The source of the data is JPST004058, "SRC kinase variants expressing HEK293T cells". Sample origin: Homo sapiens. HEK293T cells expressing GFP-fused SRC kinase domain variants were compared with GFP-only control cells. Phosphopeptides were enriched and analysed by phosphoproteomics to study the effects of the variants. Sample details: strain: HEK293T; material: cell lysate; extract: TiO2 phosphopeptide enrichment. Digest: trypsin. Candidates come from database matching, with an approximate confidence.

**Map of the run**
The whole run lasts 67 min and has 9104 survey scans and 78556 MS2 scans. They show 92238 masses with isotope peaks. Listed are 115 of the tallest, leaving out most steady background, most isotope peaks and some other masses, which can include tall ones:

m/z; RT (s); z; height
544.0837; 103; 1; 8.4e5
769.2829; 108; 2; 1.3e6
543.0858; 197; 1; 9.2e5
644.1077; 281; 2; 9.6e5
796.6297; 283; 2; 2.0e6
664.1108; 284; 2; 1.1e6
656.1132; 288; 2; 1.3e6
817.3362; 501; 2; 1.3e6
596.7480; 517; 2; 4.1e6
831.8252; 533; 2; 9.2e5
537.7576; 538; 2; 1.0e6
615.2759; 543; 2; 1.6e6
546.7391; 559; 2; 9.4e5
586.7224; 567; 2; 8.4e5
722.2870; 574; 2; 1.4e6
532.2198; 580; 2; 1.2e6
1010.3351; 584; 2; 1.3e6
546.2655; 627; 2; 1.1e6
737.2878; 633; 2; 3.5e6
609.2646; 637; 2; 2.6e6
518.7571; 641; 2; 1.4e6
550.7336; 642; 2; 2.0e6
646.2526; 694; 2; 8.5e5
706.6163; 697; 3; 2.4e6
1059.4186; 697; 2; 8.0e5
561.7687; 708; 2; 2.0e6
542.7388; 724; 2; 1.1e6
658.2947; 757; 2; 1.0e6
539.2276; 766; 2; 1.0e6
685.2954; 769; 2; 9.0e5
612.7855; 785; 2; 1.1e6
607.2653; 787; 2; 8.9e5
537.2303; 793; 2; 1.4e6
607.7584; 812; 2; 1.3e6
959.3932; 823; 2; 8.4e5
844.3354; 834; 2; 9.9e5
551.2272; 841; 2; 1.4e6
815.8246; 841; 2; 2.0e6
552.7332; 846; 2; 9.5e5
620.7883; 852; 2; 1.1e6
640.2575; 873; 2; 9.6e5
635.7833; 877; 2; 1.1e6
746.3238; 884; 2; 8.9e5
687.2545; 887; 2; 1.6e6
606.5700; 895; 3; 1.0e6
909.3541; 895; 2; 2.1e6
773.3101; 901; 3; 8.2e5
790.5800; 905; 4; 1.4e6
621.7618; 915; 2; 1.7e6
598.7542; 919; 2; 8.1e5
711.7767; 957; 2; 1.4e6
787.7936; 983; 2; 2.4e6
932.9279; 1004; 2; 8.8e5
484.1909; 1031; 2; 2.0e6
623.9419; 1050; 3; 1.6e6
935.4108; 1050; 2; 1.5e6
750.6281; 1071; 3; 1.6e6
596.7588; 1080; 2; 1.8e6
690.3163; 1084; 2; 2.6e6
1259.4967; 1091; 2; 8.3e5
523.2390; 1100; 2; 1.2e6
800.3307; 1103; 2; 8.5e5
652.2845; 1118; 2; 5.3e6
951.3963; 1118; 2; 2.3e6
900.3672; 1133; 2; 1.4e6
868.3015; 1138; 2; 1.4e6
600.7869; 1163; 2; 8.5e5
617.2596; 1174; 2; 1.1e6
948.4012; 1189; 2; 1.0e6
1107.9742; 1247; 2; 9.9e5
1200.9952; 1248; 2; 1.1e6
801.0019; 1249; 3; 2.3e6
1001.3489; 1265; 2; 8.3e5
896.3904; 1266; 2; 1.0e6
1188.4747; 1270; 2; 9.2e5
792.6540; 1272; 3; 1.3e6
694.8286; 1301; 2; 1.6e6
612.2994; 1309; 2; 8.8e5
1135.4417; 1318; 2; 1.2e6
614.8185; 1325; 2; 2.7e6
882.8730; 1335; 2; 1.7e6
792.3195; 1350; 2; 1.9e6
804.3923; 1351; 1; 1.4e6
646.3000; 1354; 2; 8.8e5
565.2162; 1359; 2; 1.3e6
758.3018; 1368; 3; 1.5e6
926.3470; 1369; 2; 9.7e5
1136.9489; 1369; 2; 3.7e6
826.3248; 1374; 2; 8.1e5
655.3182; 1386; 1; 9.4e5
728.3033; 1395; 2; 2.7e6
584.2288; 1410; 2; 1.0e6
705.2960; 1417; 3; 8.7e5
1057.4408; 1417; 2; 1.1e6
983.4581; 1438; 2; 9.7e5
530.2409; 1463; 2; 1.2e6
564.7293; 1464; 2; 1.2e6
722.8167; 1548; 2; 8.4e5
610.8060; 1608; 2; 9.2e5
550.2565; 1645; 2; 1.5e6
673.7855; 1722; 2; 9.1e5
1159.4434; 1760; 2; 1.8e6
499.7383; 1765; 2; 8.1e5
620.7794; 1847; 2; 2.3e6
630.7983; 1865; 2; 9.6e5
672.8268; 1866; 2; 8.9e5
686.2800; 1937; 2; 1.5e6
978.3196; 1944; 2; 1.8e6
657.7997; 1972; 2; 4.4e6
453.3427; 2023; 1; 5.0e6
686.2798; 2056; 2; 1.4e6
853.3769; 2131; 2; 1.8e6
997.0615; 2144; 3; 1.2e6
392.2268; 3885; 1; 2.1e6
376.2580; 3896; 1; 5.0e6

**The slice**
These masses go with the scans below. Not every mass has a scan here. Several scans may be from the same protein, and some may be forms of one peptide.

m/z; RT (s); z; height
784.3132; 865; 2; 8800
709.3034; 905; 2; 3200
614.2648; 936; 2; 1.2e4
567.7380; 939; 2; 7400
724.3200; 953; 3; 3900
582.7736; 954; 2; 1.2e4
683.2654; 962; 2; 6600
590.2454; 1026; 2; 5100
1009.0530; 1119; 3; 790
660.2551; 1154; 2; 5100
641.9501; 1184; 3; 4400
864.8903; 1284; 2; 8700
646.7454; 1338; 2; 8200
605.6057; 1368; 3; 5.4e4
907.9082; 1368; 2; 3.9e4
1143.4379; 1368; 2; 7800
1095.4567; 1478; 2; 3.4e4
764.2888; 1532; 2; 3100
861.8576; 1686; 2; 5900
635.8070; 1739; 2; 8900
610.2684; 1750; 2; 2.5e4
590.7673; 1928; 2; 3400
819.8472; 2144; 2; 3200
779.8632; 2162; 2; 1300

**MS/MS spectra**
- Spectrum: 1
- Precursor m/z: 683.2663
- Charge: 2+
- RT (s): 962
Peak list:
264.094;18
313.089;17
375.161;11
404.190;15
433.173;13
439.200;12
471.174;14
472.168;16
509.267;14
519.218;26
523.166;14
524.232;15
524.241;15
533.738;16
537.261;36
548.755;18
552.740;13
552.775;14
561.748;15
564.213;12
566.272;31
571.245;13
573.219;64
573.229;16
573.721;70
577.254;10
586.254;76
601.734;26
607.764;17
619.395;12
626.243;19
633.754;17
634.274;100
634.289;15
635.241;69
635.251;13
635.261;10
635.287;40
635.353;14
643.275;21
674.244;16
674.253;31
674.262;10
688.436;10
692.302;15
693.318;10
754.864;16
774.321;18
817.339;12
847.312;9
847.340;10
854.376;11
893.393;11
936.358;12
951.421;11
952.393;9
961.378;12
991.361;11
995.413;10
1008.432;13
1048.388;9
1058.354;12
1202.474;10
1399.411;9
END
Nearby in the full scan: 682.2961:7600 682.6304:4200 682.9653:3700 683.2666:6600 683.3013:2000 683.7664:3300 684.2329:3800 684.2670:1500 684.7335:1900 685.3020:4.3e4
Matched peaks: 566.272 y6; 847.312 y9 +GGS[Phospho]; 991.361 y11 +GS; 1048.388 y12 +G; 573.219 y13^2 +P; 1202.474 y14 +G; 601.734 y14^2; 375.161 b4; 519.218 b6 +GS; 635.287 y7-H3PO4; 692.302 y8-H3PO4; 893.393 y11-H3PO4; 524.232 y13-H3PO4^2; 564.213 y13-H2O^2; 552.740 y14-H3PO4^2; 634.274 parent-H3PO4^2; 674.262 parent-H2O^2; 573.721 y13^2 13C
Peptide: YGPGGSGGS[Phospho]GGYGGR
Certainty: secure
Source protein: Heterogeneous nuclear ribonucleoproteins A2/B1 (HNRNPA2B1, P22626)

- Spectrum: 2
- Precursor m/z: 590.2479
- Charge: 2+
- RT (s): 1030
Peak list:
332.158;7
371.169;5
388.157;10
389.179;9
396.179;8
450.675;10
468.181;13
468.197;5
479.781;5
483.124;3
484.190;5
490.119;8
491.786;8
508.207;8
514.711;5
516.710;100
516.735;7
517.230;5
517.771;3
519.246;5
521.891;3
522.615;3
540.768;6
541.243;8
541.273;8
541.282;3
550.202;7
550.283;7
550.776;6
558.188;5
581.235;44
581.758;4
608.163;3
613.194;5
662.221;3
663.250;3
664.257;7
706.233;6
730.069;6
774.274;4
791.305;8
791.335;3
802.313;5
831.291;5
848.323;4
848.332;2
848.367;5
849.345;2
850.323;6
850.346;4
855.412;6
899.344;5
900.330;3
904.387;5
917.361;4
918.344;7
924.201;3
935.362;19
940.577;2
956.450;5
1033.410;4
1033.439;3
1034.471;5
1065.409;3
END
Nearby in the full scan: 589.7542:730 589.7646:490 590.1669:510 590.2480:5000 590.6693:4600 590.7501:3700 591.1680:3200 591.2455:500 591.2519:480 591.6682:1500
Matched peaks: 663.250 y5; 791.305 y6 +Q; 848.332 y7 +G; 935.362 y8 +S; 468.181 y8^2; 516.710 y9^2 +P; 332.158 b3 +FPS; 389.179 b4 +G; 831.291 b7 +QY[Phospho]A; 918.344 b8 +S; 774.274 y6-NH3; 917.361 y8-H2O; 508.207 y9-NH3^2; 371.169 b4-H2O; 900.330 b8-H2O; 581.235 parent-H2O^2
Peptide: FPSGQY[Phospho]ASSR
Certainty: secure
Source protein: Homeobox protein Hox-B9 (HOXB9, P17482)

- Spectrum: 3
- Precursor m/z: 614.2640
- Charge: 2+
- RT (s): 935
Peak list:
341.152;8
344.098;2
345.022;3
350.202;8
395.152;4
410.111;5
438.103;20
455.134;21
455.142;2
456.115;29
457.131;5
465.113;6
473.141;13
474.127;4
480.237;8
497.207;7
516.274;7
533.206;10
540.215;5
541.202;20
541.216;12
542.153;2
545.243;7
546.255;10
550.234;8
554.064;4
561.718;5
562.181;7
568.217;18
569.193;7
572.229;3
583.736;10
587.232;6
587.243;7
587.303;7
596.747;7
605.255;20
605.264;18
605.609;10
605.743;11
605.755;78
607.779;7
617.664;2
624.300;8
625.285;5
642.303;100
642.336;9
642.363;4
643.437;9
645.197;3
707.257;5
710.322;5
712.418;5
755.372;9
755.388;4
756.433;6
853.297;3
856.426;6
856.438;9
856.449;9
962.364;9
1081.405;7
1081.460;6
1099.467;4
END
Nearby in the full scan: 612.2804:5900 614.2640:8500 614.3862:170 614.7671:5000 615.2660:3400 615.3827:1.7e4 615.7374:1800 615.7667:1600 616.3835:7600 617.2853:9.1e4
Matched peaks: 545.243 y4; 642.303 y5 +P; 755.388 y6 +I; 856.438 y7 +T; 1099.467 y8 +Y[Phospho]; 550.234 y8^2; 473.141 b3 +QY[Phospho]T; 1081.405 b8; 541.216 b8^2; 624.300 y5-H2O; 625.285 y5-NH3; 1081.460 y8-H2O; 455.134 b3-H2O; 456.115 b3-NH3; 568.217 b4-H2O; 569.193 b4-NH3; 962.364 b7-H2O; 344.098 a2; 605.264 parent-H2O^2; 605.755 parent-NH3^2; 395.152 internal-PC[Carbamidomethyl]H
Peptide: QY[Phospho]TIPC[Carbamidomethyl]HTK
Certainty: secure
Source protein: Chromodomain-helicase-DNA-binding protein 1 (CHD1, O14646)

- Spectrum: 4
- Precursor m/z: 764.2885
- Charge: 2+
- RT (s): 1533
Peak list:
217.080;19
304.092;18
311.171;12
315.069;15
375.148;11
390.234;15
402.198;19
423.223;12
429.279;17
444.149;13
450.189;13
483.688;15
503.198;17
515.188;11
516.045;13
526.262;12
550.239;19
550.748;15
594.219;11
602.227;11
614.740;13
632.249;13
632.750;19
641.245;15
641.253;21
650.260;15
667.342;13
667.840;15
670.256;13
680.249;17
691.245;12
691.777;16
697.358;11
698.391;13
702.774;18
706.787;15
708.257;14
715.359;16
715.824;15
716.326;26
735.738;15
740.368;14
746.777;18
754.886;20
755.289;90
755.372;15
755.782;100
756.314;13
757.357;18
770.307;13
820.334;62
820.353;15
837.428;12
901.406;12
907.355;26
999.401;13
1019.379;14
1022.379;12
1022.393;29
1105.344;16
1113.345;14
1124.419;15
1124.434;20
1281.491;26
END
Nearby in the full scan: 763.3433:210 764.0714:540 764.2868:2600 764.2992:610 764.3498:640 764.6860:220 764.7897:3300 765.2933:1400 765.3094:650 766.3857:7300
Matched peaks: 423.223 y3 +FEK; 820.334 y6 +GPY[Phospho]; 907.355 y7 +S; 1022.393 y8 +D; 1281.491 y11 +GTT; 641.253 y11^2; 706.787 y12^2 +M; 304.092 b3 +DMG; 708.257 b7; 1105.344 b10 +GPY[Phospho]; 632.249 y11-H2O^2; 632.750 y11-NH3^2; 680.249 a7; 755.289 parent-H2O^2; 755.782 parent-NH3^2; 375.148 internal-GTTD
Peptide: DMGTTDSGPY[Phospho]FEK
Certainty: probable
Source protein: Trinucleotide repeat-containing gene 6B protein (TNRC6B, Q9UPQ9)

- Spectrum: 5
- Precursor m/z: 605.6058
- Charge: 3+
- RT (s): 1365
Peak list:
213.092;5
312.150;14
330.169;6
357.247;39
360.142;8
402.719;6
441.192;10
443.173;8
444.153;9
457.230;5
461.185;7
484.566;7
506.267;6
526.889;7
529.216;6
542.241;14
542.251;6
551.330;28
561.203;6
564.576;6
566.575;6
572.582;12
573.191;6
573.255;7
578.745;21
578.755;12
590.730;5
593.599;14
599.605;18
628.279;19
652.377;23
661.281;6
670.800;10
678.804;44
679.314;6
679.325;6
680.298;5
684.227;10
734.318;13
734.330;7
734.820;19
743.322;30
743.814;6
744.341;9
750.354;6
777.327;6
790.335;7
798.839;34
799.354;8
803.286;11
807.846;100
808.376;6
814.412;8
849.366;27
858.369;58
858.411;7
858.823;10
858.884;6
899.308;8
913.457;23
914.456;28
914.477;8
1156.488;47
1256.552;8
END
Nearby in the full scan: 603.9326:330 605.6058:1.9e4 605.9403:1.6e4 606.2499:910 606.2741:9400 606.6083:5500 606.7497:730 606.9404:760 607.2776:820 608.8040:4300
Matched peaks: 357.247 y3 +PLK; 551.330 y5 +GH; 652.377 y6 +T; 913.457 y8 +TC[Carbamidomethyl]; 457.230 y8^2; 1156.488 y9 +Y[Phospho]; 578.745 y9^2; 628.279 y10^2 +V; 678.804 y11^2 +T; 743.322 y12^2 +E; 807.846 y13^2 +E; 858.369 y14^2 +T; 572.582 y14^3; 330.169 b3 +VTE; 734.318 y12-H2O^2; 734.820 y12-NH3^2; 798.839 y13-H2O^2; 849.366 y14-H2O^2; 441.192 b4-H2O; 542.241 b5-H2O; 599.605 parent-H2O^3; 360.142 internal-TEE; 444.153 internal-TVY[Phospho]; 461.185 internal-TEET; 573.191 internal-ETVY[Phospho]
Peptide: VTEETVY[Phospho]TC[Carbamidomethyl]TGHPLK
Certainty: secure
Source protein: Replication factor C subunit 5 (RFC5, P40937)

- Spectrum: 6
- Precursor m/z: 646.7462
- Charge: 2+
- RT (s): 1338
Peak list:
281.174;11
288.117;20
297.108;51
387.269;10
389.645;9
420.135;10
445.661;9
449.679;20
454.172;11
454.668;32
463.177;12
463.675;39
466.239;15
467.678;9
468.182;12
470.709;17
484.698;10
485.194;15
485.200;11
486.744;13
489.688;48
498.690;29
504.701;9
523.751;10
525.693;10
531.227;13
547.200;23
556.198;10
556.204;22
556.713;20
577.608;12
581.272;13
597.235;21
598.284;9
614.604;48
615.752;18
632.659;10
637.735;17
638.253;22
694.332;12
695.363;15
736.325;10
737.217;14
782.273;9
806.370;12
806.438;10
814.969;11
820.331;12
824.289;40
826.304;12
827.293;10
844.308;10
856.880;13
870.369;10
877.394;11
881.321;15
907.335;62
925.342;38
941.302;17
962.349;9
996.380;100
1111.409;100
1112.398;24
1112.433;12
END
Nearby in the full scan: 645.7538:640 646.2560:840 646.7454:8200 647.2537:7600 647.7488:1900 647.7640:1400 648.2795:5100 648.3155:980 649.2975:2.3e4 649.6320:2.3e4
Matched peaks: 297.108 y2 +DY; 466.239 b5; 581.272 b6 +D; 824.289 b7 +Y[Phospho]; 925.342 b8 +T; 463.177 b8^2; 996.380 b9 +A; 498.690 b9^2; 1111.409 b10 +D; 556.204 b10^2; 907.335 b8-H2O; 454.172 b8-H2O^2; 489.688 b9-H2O^2; 547.200 b10-H2O^2; 637.735 parent-H2O^2; 288.117 internal-TAD
Peptide: GLHGTDY[Phospho]TADY
Certainty: secure
Source protein: Importin-13 (IPO13, O94829)

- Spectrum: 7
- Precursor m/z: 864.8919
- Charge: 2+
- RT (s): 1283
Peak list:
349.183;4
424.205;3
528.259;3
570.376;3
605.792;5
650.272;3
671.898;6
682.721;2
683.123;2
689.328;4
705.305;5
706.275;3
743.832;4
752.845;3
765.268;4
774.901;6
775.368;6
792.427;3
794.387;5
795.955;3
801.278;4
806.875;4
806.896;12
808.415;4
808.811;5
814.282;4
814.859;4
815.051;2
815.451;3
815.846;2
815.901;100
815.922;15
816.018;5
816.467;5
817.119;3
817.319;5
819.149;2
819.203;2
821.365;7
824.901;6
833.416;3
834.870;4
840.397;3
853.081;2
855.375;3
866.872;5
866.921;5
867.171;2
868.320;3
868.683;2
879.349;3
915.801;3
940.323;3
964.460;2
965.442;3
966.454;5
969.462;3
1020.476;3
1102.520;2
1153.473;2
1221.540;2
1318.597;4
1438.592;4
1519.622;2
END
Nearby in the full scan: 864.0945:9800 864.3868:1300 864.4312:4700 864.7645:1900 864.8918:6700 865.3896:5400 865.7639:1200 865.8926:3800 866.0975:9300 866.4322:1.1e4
Matched peaks: 349.183 y3 +SSR; 833.416 y7; 964.460 y8 +M; 1221.540 y10 +QE; 689.328 y11^2 +R; 1153.473 b9; 879.349 b7-NH3; 528.259 b9-H3PO4^2; 815.901 parent-H3PO4^2
Peptide: ALS[Phospho]RQEMQEVQSSR
Certainty: probable
Source protein: Heterogeneous nuclear ribonucleoproteins A2/B1 (HNRNPA2B1, P22626)

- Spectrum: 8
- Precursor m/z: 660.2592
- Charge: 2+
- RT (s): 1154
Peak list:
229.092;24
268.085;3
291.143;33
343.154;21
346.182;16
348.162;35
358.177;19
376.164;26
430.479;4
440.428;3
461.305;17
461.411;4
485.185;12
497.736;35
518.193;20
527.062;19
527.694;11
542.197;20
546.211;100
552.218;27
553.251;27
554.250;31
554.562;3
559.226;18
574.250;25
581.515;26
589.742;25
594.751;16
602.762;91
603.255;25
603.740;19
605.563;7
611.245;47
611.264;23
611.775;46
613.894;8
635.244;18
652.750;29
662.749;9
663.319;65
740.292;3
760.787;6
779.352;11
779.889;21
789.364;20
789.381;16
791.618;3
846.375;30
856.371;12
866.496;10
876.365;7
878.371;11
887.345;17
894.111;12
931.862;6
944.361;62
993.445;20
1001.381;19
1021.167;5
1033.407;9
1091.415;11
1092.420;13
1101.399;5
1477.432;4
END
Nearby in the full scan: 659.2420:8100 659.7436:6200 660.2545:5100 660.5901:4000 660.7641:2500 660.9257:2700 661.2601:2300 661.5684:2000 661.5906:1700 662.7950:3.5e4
Matched peaks: 346.182 y4; 663.319 y7 +PGY; 887.345 y9 +GS[Phospho]; 944.361 y10 +G; 1091.415 y11 +F; 546.211 y11^2; 229.092 b3 +GGN; 376.164 b4 +F; 789.364 y9-H3PO4; 846.375 y10-H3PO4; 993.445 y11-H3PO4; 554.250 y12-H3PO4^2; 559.226 b7-H3PO4; 876.365 b10-H3PO4; 348.162 a4; 611.264 parent-H3PO4^2; 1092.420 y11 13C
Peptide: GGNFGGS[Phospho]PGYGGGR
Certainty: probable
Source protein: Heterogeneous nuclear ribonucleoproteins A2/B1 (HNRNPA2B1, P22626)

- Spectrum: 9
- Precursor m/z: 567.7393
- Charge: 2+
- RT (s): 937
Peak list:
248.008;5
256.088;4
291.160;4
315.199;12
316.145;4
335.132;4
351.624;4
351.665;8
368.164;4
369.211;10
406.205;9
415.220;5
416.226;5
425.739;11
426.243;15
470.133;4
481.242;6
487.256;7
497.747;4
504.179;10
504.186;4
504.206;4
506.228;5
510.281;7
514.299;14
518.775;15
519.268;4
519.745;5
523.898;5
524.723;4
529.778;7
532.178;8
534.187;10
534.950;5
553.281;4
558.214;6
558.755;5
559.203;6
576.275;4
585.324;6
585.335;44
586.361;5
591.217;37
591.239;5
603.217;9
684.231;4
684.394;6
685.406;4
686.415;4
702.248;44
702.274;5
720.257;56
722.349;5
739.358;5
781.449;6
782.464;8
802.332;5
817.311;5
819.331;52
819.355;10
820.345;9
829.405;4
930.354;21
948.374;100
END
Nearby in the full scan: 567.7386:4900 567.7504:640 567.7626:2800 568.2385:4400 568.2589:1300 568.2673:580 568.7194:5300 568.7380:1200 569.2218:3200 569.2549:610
Matched peaks: 534.187 y4; 591.217 y5 +G; 720.257 y6 +E; 819.331 y7 +V; 948.374 y8 +E; 316.145 b3 +SVE; 415.220 b4 +V; 702.248 y6-H2O; 351.624 y6-H2O^2; 930.354 y8-H2O
Peptide: SVEVEGY[Phospho]GSK
Certainty: secure
Source protein: ATP-dependent RNA helicase DHX30 (DHX30, Q7L2E3)

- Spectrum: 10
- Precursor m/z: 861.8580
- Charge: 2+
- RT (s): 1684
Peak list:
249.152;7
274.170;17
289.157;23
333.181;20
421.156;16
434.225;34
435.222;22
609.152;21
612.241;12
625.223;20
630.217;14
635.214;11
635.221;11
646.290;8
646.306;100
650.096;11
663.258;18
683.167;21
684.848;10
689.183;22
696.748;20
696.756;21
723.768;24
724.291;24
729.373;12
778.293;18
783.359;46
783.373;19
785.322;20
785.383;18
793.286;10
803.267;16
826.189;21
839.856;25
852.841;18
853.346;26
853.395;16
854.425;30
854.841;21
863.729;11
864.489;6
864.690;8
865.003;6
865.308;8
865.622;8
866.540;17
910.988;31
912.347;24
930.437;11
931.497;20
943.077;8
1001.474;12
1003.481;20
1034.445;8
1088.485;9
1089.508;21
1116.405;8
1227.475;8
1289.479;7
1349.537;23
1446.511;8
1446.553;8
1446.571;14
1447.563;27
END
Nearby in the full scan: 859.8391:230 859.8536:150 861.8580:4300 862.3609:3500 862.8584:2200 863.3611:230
Matched peaks: 333.181 y3 +GEK; 434.225 y4 +T; 646.306 y6 +PD; 783.359 y7 +H; 930.437 y8 +F; 1001.474 y9 +A; 1088.485 y10 +S; 1446.553 y12 +Y[Phospho]D; 723.768 y12^2; 635.214 b4; 793.286 b6 +SA; 1289.479 b10; 1447.563 b12 +TG; 724.291 b12^2; 852.841 parent-H2O^2; 853.346 parent-NH3^2
Peptide: YIY[Phospho]DSAFHPDTGEK
Certainty: probable
Source protein: Sideroflexin-1 (SFXN1, Q9H9B4)

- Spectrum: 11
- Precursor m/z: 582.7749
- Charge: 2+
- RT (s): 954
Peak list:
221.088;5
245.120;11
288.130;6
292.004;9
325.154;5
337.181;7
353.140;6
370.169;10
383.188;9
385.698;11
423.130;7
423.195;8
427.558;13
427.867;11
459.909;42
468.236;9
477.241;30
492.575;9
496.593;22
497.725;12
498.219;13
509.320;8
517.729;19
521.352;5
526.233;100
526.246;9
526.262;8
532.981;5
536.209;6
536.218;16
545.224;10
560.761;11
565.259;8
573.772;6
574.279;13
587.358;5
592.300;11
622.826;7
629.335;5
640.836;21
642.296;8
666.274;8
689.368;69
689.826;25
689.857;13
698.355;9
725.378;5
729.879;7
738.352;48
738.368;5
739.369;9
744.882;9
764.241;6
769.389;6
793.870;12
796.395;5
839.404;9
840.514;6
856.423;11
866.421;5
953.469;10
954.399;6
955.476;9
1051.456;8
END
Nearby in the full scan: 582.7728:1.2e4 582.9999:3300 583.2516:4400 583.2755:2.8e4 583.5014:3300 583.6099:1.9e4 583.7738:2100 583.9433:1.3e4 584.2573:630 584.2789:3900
Matched peaks: 629.335 y5; 954.399 y8 +SAS[Phospho]; 1051.456 y9 +P; 526.233 y9^2; 536.209 b5; 698.355 y6-H3PO4; 769.389 y7-H3PO4; 856.423 y8-H3PO4; 953.469 y9-H3PO4; 477.241 y9-H3PO4^2; 573.772 parent-H2O^2; 423.130 internal-PSAS[Phospho]
Peptide: IPSAS[Phospho]PQTQR
Certainty: probable
Source protein: Mitogen-activated protein kinase kinase kinase 1 (MAP3K1, Q13233)

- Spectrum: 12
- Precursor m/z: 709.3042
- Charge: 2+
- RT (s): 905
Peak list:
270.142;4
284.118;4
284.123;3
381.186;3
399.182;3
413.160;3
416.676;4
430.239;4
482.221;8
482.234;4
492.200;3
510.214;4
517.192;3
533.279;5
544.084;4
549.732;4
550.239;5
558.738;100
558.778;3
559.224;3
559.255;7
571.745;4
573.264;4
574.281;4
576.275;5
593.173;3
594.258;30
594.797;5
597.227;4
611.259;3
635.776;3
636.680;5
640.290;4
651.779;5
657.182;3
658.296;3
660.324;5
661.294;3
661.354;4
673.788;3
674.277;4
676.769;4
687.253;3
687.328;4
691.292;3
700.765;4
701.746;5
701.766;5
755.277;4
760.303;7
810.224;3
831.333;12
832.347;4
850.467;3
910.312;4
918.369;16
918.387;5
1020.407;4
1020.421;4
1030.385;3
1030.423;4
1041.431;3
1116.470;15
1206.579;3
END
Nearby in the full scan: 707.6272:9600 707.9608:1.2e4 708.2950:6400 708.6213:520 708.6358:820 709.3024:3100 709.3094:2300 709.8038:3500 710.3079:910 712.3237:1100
Matched peaks: 430.239 y4; 760.303 y6 +Y[Phospho]S; 831.333 y7 +A; 918.369 y8 +S; 510.214 y9^2 +T; 1116.470 y10 +P; 558.738 y10^2; 594.258 y11^2 +A; 399.182 b4; 658.296 b7 +TSA; 549.732 y10-H2O^2; 635.776 y12-H2O^2; 284.123 b3-H2O; 482.221 b5-H2O; 640.290 b7-H2O; 660.324 parent-H3PO4^2; 270.142 internal-TAP
Peptide: ETAPTSAY[Phospho]SSPAR
Certainty: probable
Source protein: Heat shock 70 kDa protein 12A (HSPA12A, O43301)

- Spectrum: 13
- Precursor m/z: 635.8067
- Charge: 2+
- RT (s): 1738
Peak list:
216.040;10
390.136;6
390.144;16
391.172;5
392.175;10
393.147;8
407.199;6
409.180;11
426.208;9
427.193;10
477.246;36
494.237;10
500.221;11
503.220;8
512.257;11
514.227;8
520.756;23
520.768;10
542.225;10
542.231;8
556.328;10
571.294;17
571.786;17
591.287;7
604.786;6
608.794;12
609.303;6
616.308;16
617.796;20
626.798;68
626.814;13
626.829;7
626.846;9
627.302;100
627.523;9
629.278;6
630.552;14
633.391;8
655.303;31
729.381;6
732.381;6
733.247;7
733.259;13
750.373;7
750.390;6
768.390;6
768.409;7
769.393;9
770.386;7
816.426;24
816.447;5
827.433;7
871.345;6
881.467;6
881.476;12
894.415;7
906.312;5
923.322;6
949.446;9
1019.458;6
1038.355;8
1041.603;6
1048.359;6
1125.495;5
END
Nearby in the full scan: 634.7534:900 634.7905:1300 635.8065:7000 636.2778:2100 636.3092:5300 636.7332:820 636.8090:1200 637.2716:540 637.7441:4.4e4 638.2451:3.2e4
Matched peaks: 390.144 y2 +Y[Phospho]K; 503.220 y3 +L; 616.308 y4 +L; 729.381 y5 +L; 816.426 y6 +S; 477.246 y7^2 +H; 520.768 y8^2 +S; 571.294 y9^2 +T; 542.225 b5; 655.303 b6 +L; 768.390 b7 +L; 881.476 b8 +L; 512.257 y8-NH3^2; 750.373 b7-H2O; 514.227 a5; 626.798 parent-H2O^2; 627.302 parent-NH3^2
Peptide: ETSHSLLLY[Phospho]K
Certainty: secure
Source protein: Transcription initiation factor TFIID subunit 4 (TAF4, O00268)

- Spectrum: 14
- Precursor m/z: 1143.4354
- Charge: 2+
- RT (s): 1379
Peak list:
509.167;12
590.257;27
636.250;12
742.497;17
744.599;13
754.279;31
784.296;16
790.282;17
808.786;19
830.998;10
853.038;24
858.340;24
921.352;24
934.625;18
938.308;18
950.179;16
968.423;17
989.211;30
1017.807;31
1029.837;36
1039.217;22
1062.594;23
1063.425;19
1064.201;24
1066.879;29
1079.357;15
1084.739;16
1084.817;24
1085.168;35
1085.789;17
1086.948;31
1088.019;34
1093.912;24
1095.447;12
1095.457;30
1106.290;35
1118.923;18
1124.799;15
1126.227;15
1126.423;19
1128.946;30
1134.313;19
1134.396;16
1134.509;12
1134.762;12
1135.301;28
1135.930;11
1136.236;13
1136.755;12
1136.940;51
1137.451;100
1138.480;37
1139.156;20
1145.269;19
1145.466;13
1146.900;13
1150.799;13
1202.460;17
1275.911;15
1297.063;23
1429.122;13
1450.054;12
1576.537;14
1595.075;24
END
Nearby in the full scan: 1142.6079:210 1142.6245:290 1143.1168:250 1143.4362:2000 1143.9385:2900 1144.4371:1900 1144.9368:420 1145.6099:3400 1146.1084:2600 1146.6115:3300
Matched peaks: 790.282 y8; 1202.460 y14; 636.250 b6; 921.352 b10
Peptide: NM[Oxidation]GGPYGGGNYGPGGSGGSGGY[Phospho]GGR
Certainty: outside chance
Alternative assignments: NM[Oxidation]GGPYGGGNYGPGGSGGS[Phospho]GGYGGR [outside chance]; NM[Oxidation]GGPYGGGNYGPGGS[Phospho]GGSGGYGGR [outside chance]
Source protein: Heterogeneous nuclear ribonucleoproteins A2/B1 (HNRNPA2B1, P22626), if the peptide is right

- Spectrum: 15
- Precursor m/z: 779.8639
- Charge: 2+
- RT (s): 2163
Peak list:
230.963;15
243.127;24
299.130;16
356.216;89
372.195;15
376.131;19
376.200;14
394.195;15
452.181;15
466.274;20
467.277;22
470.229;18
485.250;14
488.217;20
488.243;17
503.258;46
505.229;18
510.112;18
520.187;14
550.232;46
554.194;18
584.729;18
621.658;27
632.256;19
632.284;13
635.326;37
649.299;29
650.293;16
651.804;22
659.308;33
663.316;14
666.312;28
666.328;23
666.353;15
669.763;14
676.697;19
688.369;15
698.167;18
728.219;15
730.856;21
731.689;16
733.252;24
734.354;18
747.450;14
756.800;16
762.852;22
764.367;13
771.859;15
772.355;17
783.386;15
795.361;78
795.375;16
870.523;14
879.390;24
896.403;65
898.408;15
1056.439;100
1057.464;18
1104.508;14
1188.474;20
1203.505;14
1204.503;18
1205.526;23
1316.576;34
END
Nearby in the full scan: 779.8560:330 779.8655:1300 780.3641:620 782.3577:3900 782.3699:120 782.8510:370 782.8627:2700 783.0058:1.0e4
Matched peaks: 503.258 y4; 666.328 y5 +Y; 795.361 y6 +E; 896.403 y7 +T; 1056.439 y8 +C[Carbamidomethyl]; 1203.505 y9 +F; 1316.576 y10 +L; 356.216 b3 +IEL; 663.316 b5 +FC[Carbamidomethyl]; 764.367 b6 +T; 649.299 y5-NH3; 879.390 y7-NH3; 650.293 y10-NH3^2; 550.232 internal-ELFC[Carbamidomethyl]; 1204.503 y9 13C
Peptide: IELFC[Carbamidomethyl]TEYQNNK
Certainty: secure
Source protein: COMM domain-containing protein 3 (COMMD3, Q9UBI1)

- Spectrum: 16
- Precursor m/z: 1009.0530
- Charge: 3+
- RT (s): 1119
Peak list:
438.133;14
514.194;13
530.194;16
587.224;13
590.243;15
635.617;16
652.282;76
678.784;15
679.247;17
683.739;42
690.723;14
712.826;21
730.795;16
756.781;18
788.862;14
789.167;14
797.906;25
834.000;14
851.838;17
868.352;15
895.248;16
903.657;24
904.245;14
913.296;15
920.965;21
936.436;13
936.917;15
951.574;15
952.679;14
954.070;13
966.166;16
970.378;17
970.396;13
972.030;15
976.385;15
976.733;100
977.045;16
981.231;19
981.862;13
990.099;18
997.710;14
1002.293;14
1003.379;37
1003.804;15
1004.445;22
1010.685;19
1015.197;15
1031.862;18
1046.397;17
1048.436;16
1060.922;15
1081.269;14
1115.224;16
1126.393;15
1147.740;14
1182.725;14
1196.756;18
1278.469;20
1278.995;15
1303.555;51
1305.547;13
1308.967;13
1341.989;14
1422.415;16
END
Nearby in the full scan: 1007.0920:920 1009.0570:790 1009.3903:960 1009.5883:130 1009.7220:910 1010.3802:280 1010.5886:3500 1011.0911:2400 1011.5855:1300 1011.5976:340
Matched peaks: 851.838 y14^2; 1341.989 y22^2; 587.224 b6; 1060.922 y18-H3PO4^2; 976.385 parent-H3PO4^3; 1003.379 parent-NH3^3
Peptide: LGGDEDGYEEEEDENSRQS[Phospho]DNTEAEK
Certainty: outside chance
Alternative assignments: LGGDEDGYEEEEDENS[Phospho]RQSDNTEAEK [outside chance]; LGGDEDGYEEEEDENSRQSDNT[Phospho]EAEK [outside chance]
Source protein: Isoform 2 of SAP30-binding protein (SAP30BP, Q9UHR5-2), if the peptide is right

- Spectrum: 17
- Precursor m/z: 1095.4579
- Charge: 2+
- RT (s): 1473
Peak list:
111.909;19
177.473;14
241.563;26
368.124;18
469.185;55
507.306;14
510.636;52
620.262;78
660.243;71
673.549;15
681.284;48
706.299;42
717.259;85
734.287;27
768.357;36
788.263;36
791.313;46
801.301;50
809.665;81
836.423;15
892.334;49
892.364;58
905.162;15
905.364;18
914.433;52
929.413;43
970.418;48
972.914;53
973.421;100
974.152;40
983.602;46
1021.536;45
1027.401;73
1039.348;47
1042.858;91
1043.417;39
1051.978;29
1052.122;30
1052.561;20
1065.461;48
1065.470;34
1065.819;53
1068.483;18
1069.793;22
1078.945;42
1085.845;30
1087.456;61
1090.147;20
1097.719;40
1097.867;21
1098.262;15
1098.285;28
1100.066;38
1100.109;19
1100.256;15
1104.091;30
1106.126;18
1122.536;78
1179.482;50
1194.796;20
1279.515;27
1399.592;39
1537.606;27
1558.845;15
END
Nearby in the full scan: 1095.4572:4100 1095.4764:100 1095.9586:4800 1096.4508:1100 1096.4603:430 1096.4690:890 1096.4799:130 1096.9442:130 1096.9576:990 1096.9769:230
Matched peaks: 1065.470 y13; 1399.592 y16 +NYG; 972.914 y23^2; 734.287 b8; 791.313 b9 +G; 905.364 b10 +N; 1279.515 b14; 1537.606 b18; 660.243 b7-NH3; 717.259 b8-NH3; 706.299 a8; 973.421 y23^2 13C
Peptide: NMGGPYGGGNYGPGGSGGSGGYGGR
Certainty: probable
Source protein: Heterogeneous nuclear ribonucleoproteins A2/B1 (HNRNPA2B1, P22626)

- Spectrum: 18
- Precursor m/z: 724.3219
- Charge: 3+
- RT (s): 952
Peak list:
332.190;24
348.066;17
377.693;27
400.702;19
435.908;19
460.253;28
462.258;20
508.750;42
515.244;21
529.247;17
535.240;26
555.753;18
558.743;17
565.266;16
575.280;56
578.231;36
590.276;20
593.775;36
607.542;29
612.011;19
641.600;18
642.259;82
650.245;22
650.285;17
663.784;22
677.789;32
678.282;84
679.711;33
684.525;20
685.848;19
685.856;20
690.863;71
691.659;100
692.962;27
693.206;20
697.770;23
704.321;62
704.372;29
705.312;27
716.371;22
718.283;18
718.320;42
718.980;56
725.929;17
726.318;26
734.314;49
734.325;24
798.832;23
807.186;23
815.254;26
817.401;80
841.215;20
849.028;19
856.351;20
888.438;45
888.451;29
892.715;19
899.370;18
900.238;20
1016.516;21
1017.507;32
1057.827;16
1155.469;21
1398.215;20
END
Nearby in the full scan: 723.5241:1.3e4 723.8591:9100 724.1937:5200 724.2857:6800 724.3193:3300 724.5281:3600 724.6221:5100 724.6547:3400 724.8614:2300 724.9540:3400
Matched peaks: 332.190 y3 +NAK; 460.253 y4 +Q; 575.280 y5 +D; 704.321 y6 +E; 817.401 y7 +L; 888.438 y8 +A; 1016.516 y9 +Q; 508.750 y9^2; 1155.469 b9; 578.231 b9^2; 642.259 b10^2 +Q; 677.789 b11^2 +A; 734.325 b12^2 +L; 798.832 b13^2 +E; 856.351 b14^2 +D; 529.247 b9-H3PO4^2; 691.659 parent-H3PO4^3; 718.320 parent-H2O^3
Peptide: KKEENS[Phospho]TEEQALEDQNAK
Certainty: uncertain
Alternative assignments: KKEENST[Phospho]EEQALEDQNAK [outside chance]
Source protein: Something about silencing protein 10 (UTP3, Q9NQZ2)

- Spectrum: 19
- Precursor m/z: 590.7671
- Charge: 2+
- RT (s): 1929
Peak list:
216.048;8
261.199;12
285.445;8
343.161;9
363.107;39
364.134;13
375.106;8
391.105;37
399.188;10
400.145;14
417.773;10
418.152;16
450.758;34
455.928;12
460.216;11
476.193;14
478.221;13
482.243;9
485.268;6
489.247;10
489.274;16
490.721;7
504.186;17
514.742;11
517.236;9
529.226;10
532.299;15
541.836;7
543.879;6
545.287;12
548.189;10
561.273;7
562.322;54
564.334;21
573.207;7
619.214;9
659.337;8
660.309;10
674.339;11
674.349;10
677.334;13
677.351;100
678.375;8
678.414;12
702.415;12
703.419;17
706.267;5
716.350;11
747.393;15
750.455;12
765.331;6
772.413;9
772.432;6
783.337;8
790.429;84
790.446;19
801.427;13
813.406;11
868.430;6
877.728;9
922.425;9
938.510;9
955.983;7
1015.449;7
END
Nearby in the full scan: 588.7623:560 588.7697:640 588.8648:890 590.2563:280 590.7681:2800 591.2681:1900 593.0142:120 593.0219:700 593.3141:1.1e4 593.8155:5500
Matched peaks: 562.322 y5; 677.351 y6 +D; 790.429 y7 +I; 391.105 b2 +Y[Phospho]F; 504.186 b3 +I; 619.214 b4 +D; 545.287 y5-NH3; 659.337 y6-H2O; 660.309 y6-NH3; 772.413 y7-H2O; 363.107 a2; 476.193 a3
Peptide: Y[Phospho]FIDSTNLK
Certainty: probable
Source protein: Zinc finger protein 593 (ZNF593, O00488)

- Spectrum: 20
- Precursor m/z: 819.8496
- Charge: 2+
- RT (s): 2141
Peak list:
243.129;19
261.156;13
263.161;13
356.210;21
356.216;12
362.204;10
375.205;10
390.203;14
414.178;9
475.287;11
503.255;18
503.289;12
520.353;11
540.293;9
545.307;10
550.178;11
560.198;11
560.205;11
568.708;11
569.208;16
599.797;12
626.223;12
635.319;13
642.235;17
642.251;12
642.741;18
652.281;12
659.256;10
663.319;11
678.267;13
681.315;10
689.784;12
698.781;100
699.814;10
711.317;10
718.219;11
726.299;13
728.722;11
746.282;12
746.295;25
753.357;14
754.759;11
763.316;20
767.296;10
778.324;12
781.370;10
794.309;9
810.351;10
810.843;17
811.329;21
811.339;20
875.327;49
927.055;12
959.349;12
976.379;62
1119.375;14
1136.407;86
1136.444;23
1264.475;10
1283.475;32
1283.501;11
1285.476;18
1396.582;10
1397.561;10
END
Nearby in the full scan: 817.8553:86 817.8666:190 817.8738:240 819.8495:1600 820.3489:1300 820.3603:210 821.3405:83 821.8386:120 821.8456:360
Against scan 15, this peptide measures about 79.97 Da heavier. The peaks in common include scan 15's b3, b5 and y4. Shifted by that mass: that scan's y5 to 746.282, y6 to 875.327, y7 to 976.379, y8 to 1136.407, y9 to 1283.475.
Matched peaks: 261.156 y2 +NK; 375.205 y3 +N; 503.255 y4 +Q; 746.282 y5 +Y[Phospho]; 875.327 y6 +E; 976.379 y7 +T; 1136.407 y8 +C[Carbamidomethyl]; 568.708 y8^2; 1283.475 y9 +F; 642.235 y9^2; 1396.582 y10 +L; 698.781 y10^2; 763.316 y11^2 +E; 356.216 b3 +IEL; 503.289 b4 +F; 663.319 b5 +C[Carbamidomethyl]; 1136.444 b8 +TEY[Phospho]; 1264.475 b9 +Q; 959.349 y7-NH3; 1119.375 y8-NH3; 560.198 y8-NH3^2; 689.784 y10-H2O^2; 635.319 a5; 810.843 parent-H2O^2; 811.329 parent-NH3^2; 390.203 internal-ELF; 642.741 y9^2 13C; 811.339 parent-H2O^2 13C
Peptide: IELFC[Carbamidomethyl]TEY[Phospho]QNNK
Certainty: secure
Source protein: COMM domain-containing protein 3 (COMMD3, Q9UBI1)

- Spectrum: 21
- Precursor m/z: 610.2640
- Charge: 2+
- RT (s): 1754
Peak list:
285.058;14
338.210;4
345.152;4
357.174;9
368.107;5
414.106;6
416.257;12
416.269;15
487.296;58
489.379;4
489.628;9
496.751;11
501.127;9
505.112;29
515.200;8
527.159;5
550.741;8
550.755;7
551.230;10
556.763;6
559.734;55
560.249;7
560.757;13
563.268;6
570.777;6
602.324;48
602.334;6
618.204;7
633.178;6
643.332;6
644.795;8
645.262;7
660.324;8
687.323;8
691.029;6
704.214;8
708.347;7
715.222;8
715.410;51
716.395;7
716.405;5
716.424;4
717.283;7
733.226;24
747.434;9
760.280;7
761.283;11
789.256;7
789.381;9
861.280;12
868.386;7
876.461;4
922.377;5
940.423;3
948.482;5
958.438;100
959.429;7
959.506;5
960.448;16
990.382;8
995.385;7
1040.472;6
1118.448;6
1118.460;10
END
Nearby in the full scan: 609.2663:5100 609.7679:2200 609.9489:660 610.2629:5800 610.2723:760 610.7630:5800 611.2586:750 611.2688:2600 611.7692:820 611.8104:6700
Matched peaks: 416.257 y4; 487.296 y5 +A; 602.324 y6 +D; 715.410 y7 +L; 958.438 y8 +Y[Phospho]; 1118.460 y9 +C[Carbamidomethyl]; 559.734 y9^2; 505.112 b3 +TC[Carbamidomethyl]Y[Phospho]; 618.204 b4 +L; 733.226 b5 +D; 861.280 b7 +AG; 940.423 y8-H2O; 550.741 y9-H2O^2; 551.230 y9-NH3^2; 715.222 b5-H2O; 357.174 internal-LDAG
Peptide: TC[Carbamidomethyl]Y[Phospho]LDAGLAR
Certainty: secure
Source protein: Large ribosomal subunit protein uL18 (RPL5, P46777)

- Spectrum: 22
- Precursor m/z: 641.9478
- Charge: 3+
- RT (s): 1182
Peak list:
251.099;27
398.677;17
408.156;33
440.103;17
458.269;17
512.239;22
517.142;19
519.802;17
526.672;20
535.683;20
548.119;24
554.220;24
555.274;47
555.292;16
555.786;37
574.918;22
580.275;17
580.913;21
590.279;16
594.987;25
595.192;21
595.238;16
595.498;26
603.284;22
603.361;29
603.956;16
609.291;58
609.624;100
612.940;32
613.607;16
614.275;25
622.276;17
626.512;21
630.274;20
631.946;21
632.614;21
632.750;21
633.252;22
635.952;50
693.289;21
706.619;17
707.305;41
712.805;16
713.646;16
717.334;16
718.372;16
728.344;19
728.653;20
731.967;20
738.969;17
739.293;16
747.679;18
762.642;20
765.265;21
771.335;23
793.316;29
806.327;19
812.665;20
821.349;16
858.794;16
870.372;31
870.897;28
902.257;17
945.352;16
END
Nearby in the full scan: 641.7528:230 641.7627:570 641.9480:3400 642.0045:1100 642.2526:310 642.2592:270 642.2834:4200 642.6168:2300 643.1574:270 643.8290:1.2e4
Matched peaks: 555.274 y9^2; 408.156 b7^2; 718.372 y6-H2O; 590.279 y10-NH3^2; 717.334 b7-H3PO4; 614.275 b11-H3PO4^2; 609.291 parent-H3PO4^3; 635.952 parent-H2O^3; 609.624 parent-H3PO4^3 13C
Peptide: S[Phospho]PYGSRSPFEHSVEHK
Certainty: outside chance
Alternative assignments: SPYGSRS[Phospho]PFEHSVEHK [outside chance]; SPY[Phospho]GSRSPFEHSVEHK [outside chance]
Source protein: Chromodomain-helicase-DNA-binding protein 1 (CHD1, O14646), if the peptide is right

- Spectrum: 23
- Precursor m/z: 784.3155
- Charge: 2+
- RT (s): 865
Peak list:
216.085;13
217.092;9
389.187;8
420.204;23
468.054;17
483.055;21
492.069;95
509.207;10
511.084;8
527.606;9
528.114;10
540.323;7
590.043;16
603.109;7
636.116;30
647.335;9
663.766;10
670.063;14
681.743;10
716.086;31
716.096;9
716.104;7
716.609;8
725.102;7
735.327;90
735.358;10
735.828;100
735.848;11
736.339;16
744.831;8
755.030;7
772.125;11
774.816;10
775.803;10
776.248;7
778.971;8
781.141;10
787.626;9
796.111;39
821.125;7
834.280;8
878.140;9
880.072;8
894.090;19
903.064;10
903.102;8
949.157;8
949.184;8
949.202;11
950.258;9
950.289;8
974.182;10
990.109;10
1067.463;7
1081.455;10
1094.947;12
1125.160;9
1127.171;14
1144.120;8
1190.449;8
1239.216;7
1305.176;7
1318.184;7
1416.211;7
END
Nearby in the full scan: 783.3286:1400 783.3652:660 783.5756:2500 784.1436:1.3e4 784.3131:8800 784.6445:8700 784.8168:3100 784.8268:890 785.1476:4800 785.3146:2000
Matched peaks: 420.204 y4; 735.358 y7 +DSI; 1081.455 y11; 389.187 b3-H3PO4; 735.327 parent-H3PO4^2; 775.803 parent-NH3^2; 735.828 parent-H3PO4^2 13C
Peptide: RYS[Phospho]GSDSDSISEGK
Certainty: uncertain
Alternative assignments: RYSGS[Phospho]DSDSISEGK [outside chance]; RYSGSDS[Phospho]DSISEGK [outside chance]
Source protein: Chromodomain-helicase-DNA-binding protein 1 (CHD1, O14646), if the peptide is right

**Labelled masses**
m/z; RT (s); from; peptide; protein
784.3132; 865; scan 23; RYS[Phospho]GSDSDSISEGK (only a guess); CHD1, if the peptide is right
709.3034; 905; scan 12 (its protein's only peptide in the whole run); ETAPTSAY[Phospho]SSPAR; HSPA12A (rests on one peptide)
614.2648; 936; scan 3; QY[Phospho]TIPC[Carbamidomethyl]HTK; CHD1
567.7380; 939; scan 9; SVEVEGY[Phospho]GSK; DHX30
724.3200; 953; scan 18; KKEENS[Phospho]TEEQALEDQNAK (site uncertain); UTP3
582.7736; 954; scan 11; IPSAS[Phospho]PQTQR; MAP3K1
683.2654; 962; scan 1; YGPGGSGGS[Phospho]GGYGGR; HNRNPA2B1
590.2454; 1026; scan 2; FPSGQY[Phospho]ASSR; HOXB9
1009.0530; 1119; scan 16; LGGDEDGYEEEEDENSRQS[Phospho]DNTEAEK (only a guess); SAP30BP, if the peptide is right
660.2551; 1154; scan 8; GGNFGGS[Phospho]PGYGGGR; HNRNPA2B1
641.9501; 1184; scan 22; S[Phospho]PYGSRSPFEHSVEHK (only a guess); CHD1, if the peptide is right
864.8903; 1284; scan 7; ALS[Phospho]RQEMQEVQSSR; HNRNPA2B1
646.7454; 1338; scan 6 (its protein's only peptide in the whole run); GLHGTDY[Phospho]TADY; IPO13 (rests on one peptide)
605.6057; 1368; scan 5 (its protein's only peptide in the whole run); VTEETVY[Phospho]TC[Carbamidomethyl]TGHPLK; RFC5 (rests on one peptide)
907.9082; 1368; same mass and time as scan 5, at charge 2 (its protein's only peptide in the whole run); VTEETVY[Phospho]TC[Carbamidomethyl]TGHPLK; RFC5 (rests on one peptide)
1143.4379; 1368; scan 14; NM[Oxidation]GGPYGGGNYGPGGSGGSGGY[Phospho]GGR (only a guess); HNRNPA2B1, if the peptide is right
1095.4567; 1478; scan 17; NMGGPYGGGNYGPGGSGGSGGYGGR; HNRNPA2B1
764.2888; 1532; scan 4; DMGTTDSGPY[Phospho]FEK; TNRC6B
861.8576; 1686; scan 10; YIY[Phospho]DSAFHPDTGEK; SFXN1
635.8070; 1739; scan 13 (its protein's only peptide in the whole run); ETSHSLLLY[Phospho]K; TAF4 (rests on one peptide)
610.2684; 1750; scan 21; TC[Carbamidomethyl]Y[Phospho]LDAGLAR; RPL5
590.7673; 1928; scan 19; Y[Phospho]FIDSTNLK; ZNF593
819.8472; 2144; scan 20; IELFC[Carbamidomethyl]TEY[Phospho]QNNK; COMMD3
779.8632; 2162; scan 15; IELFC[Carbamidomethyl]TEYQNNK; COMMD3

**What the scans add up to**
- Scans 1, 7, 8 and 17: 4 peptides of Heterogeneous nuclear ribonucleoproteins A2/B1 (HNRNPA2B1, P22626). These scans cover residues 187-200, 253-266 and 326-350 of its 353 residues. Scan 14 may belong here too.